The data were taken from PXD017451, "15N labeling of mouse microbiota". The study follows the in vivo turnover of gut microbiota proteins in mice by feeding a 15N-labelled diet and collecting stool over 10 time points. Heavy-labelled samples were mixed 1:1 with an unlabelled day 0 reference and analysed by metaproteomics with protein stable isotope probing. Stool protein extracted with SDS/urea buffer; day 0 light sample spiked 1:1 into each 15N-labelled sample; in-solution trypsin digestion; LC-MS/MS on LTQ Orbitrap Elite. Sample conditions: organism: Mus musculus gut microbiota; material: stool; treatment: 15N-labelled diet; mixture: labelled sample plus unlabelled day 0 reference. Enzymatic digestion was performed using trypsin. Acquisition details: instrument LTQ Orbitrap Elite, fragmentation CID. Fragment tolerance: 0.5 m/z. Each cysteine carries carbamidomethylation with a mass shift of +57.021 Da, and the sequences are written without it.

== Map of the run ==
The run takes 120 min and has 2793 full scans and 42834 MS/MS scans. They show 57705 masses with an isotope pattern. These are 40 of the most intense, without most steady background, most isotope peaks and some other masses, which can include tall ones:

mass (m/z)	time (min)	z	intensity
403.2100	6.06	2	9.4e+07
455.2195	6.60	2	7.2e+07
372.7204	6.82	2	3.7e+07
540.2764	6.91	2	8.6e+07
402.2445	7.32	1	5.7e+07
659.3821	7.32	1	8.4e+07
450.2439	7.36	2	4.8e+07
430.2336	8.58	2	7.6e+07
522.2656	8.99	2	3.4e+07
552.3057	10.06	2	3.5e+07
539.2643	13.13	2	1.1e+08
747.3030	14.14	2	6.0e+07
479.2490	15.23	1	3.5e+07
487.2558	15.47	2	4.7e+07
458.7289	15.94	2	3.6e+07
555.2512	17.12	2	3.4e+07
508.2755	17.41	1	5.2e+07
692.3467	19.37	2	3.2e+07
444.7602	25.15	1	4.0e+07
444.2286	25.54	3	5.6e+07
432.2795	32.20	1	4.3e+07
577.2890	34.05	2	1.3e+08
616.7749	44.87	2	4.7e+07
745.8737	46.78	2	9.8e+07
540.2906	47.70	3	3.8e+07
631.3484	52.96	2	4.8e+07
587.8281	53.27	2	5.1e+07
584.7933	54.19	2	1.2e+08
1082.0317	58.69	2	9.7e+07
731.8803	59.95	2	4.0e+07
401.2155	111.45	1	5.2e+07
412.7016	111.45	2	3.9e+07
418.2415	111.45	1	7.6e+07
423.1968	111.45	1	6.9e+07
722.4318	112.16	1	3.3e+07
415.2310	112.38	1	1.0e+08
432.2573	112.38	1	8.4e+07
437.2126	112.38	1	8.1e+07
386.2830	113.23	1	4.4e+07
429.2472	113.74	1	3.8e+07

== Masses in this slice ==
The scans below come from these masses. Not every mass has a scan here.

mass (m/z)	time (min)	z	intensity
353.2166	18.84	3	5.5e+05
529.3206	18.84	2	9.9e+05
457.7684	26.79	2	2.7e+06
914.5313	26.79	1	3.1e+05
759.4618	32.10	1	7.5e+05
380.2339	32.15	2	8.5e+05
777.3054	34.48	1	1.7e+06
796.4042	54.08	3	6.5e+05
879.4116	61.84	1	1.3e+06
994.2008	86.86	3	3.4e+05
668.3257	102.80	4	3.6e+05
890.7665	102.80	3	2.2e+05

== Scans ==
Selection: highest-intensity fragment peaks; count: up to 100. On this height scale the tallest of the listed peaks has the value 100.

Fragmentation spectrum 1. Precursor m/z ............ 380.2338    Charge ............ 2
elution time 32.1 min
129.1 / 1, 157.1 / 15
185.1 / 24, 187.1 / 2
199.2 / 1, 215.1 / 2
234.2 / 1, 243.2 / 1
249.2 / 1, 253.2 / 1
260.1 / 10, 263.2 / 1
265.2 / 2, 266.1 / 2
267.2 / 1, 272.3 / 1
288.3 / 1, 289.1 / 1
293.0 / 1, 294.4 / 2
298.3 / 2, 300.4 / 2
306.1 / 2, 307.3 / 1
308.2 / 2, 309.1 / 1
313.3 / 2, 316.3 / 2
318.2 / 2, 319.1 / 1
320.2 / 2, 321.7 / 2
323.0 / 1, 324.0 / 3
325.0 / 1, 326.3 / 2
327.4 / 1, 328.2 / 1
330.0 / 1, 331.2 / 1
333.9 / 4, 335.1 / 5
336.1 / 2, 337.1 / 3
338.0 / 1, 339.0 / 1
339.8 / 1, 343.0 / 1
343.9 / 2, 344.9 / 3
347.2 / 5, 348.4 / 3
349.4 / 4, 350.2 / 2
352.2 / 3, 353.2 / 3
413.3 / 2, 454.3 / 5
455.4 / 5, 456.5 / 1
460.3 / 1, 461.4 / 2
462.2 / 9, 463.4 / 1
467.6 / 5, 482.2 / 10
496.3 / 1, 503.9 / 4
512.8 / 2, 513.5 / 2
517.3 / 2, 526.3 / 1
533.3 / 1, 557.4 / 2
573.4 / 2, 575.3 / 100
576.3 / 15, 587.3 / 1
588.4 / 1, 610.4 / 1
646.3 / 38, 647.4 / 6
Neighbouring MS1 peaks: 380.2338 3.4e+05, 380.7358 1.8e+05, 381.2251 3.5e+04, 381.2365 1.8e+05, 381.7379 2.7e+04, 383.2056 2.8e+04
Marked peaks: 575.3 = y5, 646.3 = y6, 185.1 = b2, 157.1 = a2, 576.3 = y5 isotope, 462.2 = y4, 647.4 = y6 isotope, 347.2 = y3, 413.3 = b4, 298.3 = b3, 463.4 = y4 isotope
Peptide: IALDLSK
How sure: very likely

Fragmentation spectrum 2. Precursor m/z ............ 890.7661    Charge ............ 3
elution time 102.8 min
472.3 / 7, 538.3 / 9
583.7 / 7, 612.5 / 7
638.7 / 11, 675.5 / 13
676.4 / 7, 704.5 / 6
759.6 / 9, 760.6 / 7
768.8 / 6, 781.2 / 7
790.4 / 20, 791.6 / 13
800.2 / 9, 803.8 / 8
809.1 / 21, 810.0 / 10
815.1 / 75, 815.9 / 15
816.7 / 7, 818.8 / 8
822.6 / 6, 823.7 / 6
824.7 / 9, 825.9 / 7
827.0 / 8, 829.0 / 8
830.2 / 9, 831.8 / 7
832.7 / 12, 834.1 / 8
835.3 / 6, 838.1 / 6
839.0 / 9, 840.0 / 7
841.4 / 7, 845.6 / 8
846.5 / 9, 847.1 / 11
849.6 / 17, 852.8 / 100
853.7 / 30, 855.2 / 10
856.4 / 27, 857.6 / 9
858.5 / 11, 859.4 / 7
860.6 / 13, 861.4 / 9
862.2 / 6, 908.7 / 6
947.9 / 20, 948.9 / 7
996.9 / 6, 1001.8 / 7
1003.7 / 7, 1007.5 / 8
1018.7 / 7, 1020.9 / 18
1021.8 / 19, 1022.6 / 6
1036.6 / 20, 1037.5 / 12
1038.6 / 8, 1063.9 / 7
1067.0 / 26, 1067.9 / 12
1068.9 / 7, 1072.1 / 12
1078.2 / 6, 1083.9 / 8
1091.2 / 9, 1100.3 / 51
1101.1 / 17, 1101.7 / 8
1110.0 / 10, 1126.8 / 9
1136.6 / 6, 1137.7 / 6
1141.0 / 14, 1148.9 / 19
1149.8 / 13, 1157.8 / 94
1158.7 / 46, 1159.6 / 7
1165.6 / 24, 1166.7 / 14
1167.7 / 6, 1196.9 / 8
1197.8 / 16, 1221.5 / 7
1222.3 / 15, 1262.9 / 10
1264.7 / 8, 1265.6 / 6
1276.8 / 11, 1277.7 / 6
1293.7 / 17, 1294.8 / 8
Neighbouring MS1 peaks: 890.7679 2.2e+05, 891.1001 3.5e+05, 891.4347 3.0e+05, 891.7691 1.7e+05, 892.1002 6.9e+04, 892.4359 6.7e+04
Marked peaks: 852.8 = y21+++, 1157.8 = y19++, 815.1 = y20+++, 1100.3 = y18++, 1067.0 = b18++, 1165.6 = y9, 790.4 = y6, 1036.6 = y8, 947.9 = y15++, 1020.9 = y16++, 1293.7 = y10, 1166.7 = y9 isotope, 1141.0 = b19++, 791.6 = y6 isotope, 675.5 = y5, 1037.5 = y8 isotope, 832.7 = y13++, 1262.9 = b21++, 538.3 = y4, 1264.7 = b11, 1294.8 = y10 isotope, 1007.5 = b9, 472.3 = b4, 676.4 = y5 isotope, 1265.6 = b11 isotope, 1136.6 = b10
Peptide: DLKN(deam)GTFTEEQIQEFVDHFIMK
How sure: very likely

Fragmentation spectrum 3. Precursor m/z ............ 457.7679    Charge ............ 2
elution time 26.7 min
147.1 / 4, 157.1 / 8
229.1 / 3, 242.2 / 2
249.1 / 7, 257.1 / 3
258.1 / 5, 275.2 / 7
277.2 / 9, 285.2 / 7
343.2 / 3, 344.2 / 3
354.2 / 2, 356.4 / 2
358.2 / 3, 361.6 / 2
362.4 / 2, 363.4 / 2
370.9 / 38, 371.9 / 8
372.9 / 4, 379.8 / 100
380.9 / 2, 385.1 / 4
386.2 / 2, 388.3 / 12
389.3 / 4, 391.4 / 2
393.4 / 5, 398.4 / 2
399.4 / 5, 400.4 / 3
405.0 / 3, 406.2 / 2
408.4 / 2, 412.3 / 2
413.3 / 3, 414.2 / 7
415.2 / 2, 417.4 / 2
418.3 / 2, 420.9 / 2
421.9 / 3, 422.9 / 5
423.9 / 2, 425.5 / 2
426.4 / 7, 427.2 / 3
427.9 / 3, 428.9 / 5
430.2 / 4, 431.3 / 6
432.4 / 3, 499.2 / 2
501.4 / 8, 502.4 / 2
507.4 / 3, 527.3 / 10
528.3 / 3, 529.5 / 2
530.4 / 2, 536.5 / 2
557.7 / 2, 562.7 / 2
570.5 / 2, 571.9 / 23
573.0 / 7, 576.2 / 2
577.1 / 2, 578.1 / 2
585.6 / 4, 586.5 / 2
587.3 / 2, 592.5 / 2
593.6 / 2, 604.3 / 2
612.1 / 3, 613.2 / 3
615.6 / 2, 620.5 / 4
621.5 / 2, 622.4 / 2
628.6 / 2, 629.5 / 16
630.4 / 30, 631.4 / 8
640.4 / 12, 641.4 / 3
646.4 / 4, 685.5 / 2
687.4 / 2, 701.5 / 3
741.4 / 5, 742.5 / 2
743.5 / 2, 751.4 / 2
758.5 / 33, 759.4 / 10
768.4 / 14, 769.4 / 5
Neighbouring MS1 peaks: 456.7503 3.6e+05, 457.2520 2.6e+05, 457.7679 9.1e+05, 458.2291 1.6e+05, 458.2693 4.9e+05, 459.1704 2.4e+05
Marked peaks: 379.8 = y6++, 370.9 = y6-H2O++, 758.5 = y6, 630.4 = y5, 768.4 = b7, 388.3 = y3, 640.4 = b6, 759.4 = y6 isotope, 527.3 = b5, 501.4 = y4, 157.1 = b2, 631.4 = y5 isotope, 275.2 = y2, 285.2 = b3, 414.2 = b4, 258.1 = y2-NH3, 741.4 = y6-NH3, 769.4 = b7 isotope, 147.1 = y1, 389.3 = y3 isotope, 641.4 = b6 isotope, 528.3 = b5 isotope, 742.5 = y6-NH3 isotope, 502.4 = y4 isotope, 415.2 = b4 isotope
Peptide: GVQEILQK
How sure: near certain

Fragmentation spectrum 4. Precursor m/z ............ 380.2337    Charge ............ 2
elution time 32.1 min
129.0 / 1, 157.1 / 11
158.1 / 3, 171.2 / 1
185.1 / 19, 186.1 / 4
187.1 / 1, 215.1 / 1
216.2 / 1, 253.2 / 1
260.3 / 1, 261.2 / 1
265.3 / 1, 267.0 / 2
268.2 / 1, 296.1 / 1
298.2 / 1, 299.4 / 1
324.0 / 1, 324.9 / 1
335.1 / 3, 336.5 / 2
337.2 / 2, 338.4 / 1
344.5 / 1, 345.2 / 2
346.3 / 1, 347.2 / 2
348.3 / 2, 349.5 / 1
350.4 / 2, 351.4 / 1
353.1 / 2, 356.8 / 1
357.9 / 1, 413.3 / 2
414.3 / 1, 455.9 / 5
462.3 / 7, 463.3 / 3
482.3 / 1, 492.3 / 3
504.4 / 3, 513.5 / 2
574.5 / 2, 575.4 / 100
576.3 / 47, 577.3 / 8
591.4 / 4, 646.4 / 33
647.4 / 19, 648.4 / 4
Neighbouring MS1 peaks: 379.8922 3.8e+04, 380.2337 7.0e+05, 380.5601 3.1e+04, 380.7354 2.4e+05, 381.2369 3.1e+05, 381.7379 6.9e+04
The same precursor as scan 1 and at about the same time. Recurring here: scan 1's b2, y3, y4, y5 and y6.
Marked peaks: 575.4 = y5, 576.3 = y5 isotope, 646.4 = y6, 185.1 = b2, 157.1 = a2, 462.3 = y4, 347.2 = y3
Peptide: IALDLSK
How sure: very likely

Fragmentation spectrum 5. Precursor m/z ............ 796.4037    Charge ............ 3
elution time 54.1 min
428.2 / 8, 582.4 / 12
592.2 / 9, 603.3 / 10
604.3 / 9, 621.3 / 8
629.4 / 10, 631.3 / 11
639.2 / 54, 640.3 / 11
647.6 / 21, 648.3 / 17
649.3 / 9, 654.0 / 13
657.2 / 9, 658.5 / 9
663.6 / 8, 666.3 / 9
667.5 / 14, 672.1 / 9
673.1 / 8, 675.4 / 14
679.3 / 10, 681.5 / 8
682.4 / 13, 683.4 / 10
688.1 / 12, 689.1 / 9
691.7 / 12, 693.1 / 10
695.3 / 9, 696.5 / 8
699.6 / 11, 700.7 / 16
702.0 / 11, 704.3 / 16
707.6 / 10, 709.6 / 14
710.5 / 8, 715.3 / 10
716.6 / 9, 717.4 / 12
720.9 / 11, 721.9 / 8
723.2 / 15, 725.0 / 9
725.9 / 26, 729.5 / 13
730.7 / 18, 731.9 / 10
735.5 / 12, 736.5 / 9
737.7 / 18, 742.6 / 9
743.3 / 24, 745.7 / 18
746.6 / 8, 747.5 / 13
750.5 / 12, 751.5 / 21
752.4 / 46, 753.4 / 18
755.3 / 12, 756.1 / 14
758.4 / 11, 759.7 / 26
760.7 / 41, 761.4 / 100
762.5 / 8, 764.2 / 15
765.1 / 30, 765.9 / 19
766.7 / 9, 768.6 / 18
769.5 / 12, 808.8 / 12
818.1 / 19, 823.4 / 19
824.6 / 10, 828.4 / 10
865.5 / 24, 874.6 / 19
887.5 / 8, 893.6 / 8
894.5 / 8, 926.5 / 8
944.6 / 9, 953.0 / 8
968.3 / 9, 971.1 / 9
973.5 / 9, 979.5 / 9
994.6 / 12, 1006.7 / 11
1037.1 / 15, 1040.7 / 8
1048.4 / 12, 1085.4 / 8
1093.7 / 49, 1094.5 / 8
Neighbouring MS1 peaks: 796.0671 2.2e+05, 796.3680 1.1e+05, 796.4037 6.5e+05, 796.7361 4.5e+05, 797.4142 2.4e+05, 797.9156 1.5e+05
Marked peaks: 639.2 = y6, 1093.7 = y21++, 752.4 = y7, 725.9 = b14++, 823.4 = y8, 874.6 = b17++, 818.1 = b16++, 753.4 = y7 isotope, 1037.1 = y20++, 750.5 = b7, 582.4 = y5, 640.3 = y6 isotope, 824.6 = y8 isotope, 979.5 = y19++, 621.3 = y6-H2O, 887.5 = y17++
Peptide: TVIDSPHALATNDDLALGSAYNK with an M+1 precursor
How sure: near certain

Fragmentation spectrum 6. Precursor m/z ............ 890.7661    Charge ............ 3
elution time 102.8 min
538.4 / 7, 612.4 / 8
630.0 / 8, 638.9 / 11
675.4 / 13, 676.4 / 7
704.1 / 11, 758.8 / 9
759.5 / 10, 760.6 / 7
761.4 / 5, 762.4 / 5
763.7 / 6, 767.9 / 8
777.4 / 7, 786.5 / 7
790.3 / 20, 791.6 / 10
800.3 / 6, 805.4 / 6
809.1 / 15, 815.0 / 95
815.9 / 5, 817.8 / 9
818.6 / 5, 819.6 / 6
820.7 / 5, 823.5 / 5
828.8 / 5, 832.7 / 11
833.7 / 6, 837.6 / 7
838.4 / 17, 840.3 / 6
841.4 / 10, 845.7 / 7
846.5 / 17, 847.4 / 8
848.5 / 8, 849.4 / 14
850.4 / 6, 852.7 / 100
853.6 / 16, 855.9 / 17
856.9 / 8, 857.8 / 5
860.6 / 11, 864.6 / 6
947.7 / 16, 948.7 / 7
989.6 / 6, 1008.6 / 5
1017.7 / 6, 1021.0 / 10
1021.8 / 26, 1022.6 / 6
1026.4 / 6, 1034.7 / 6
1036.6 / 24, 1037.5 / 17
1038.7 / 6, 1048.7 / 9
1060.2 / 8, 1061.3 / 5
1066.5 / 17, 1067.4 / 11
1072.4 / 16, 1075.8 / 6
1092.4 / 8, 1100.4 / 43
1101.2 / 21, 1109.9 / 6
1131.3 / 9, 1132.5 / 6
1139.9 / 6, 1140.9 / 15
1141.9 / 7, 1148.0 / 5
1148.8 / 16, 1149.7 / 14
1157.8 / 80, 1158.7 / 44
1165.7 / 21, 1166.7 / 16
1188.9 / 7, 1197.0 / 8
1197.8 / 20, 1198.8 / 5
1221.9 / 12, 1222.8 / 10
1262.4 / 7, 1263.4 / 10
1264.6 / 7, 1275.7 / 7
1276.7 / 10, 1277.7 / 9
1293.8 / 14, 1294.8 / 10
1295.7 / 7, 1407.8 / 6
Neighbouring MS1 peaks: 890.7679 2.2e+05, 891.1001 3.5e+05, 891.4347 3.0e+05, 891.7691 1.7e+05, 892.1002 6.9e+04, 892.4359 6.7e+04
The same precursor as scan 2 and at about the same time. The peaks in common include that scan's y10, y13++, y15++, y16++, y18++, y19++, y20+++ and y21+++.
Marked peaks: 852.7 = y21+++, 815.0 = y20+++, 1157.8 = y19++, 1100.4 = y18++, 1036.6 = y8, 1165.7 = y9, 790.3 = y6, 1037.5 = y8 isotope, 1166.7 = y9 isotope, 947.7 = y15++, 1140.9 = b19++, 1293.8 = y10, 675.4 = y5, 1221.9 = y20++, 832.7 = y13++, 704.1 = y11++, 1294.8 = y10 isotope, 1021.0 = y16++, 1276.7 = y10-NH3, 817.8 = b14++, 1277.7 = y10-NH3 isotope, 612.4 = b6-H2O, 538.4 = y4, 1275.7 = y10-H2O, 676.4 = y5 isotope, 777.4 = b7
Peptide: DLKN(deam)GTFTEEQIQEFVDHFIMK
How sure: very likely

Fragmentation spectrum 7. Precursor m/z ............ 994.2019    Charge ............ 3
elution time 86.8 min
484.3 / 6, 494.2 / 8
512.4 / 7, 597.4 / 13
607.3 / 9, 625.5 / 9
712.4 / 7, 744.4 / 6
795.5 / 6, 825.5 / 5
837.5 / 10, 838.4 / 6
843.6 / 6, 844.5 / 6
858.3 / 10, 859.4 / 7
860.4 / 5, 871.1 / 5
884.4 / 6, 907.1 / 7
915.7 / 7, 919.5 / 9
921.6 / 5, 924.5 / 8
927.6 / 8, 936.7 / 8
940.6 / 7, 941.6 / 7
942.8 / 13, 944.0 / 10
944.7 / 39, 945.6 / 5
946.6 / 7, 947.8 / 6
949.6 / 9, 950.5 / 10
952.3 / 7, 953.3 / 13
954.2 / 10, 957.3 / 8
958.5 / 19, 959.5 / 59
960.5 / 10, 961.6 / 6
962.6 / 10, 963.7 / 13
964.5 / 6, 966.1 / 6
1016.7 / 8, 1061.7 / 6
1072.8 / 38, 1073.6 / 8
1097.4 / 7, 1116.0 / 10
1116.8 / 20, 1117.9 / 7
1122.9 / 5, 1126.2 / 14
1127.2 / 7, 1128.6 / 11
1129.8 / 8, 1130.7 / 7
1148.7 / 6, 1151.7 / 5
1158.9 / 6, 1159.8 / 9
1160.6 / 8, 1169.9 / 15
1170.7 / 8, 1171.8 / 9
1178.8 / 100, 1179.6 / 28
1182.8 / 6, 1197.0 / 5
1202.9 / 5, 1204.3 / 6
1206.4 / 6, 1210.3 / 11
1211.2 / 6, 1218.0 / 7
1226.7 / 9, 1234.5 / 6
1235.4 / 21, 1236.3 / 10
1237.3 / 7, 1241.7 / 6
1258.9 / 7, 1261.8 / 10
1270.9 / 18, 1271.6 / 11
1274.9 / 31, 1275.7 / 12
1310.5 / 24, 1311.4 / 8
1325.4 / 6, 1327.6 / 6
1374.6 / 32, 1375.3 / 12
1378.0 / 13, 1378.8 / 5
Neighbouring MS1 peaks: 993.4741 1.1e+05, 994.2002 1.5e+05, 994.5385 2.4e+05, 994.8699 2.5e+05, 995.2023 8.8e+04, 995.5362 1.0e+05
Marked peaks: 1178.8 = y21++, 959.5 = y17++, 1072.8 = b19++, 1374.6 = b25++, 1274.9 = b23++, 1310.5 = b24++, 1235.4 = y22++, 1270.9 = y23++, 1378.0 = y25++, 942.8 = b17++, 1210.3 = b22++, 1116.0 = b20++, 950.5 = y9, 1261.8 = y23-H2O++, 837.5 = y8, 1159.8 = b21++, 625.5 = b6, 494.2 = b5-H2O, 1097.4 = y10, 512.4 = b5, 838.4 = y8 isotope, 825.5 = b15++
Peptide: LITLAIPVNKPGRFESFFLSSTEAQQS
How sure: near certain

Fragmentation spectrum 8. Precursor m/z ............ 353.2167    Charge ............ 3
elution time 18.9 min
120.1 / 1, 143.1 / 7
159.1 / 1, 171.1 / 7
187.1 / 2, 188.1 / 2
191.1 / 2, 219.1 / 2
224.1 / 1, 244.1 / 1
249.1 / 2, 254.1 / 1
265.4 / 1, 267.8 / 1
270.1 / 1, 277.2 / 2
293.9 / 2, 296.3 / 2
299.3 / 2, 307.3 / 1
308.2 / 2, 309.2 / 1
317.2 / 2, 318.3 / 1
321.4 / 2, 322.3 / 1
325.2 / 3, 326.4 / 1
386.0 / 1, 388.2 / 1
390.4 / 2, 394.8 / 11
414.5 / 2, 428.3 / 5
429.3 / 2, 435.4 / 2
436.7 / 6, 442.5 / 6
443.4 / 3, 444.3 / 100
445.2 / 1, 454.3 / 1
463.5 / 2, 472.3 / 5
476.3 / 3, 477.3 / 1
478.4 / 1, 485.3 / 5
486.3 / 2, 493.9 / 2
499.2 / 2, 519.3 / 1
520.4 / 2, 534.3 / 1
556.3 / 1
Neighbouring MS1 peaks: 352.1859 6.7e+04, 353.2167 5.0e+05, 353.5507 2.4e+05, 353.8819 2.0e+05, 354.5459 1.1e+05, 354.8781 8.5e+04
Marked peaks: 444.3 = y8++, 394.8 = y7++, 171.1 = b2, 442.5 = b9++, 472.3 = b5, 493.9 = y9++
Peptide: AVVSN(deam)GIIKR
How sure: very likely

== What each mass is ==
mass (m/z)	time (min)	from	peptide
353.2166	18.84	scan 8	AVVSN(deam)GIIKR
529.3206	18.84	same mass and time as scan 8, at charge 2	AVVSN(deam)GIIKR
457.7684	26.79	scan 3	GVQEILQK
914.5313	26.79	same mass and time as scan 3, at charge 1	GVQEILQK
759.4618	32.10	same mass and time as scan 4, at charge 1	IALDLSK
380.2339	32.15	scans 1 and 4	IALDLSK
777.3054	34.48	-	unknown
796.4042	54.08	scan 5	TVIDSPHALATNDDLALGSAYNK with an M+1 precursor
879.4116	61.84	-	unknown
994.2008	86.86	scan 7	LITLAIPVNKPGRFESFFLSSTEAQQS
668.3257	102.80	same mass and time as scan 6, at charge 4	DLKN(deam)GTFTEEQIQEFVDHFIMK
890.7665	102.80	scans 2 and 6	DLKN(deam)GTFTEEQIQEFVDHFIMK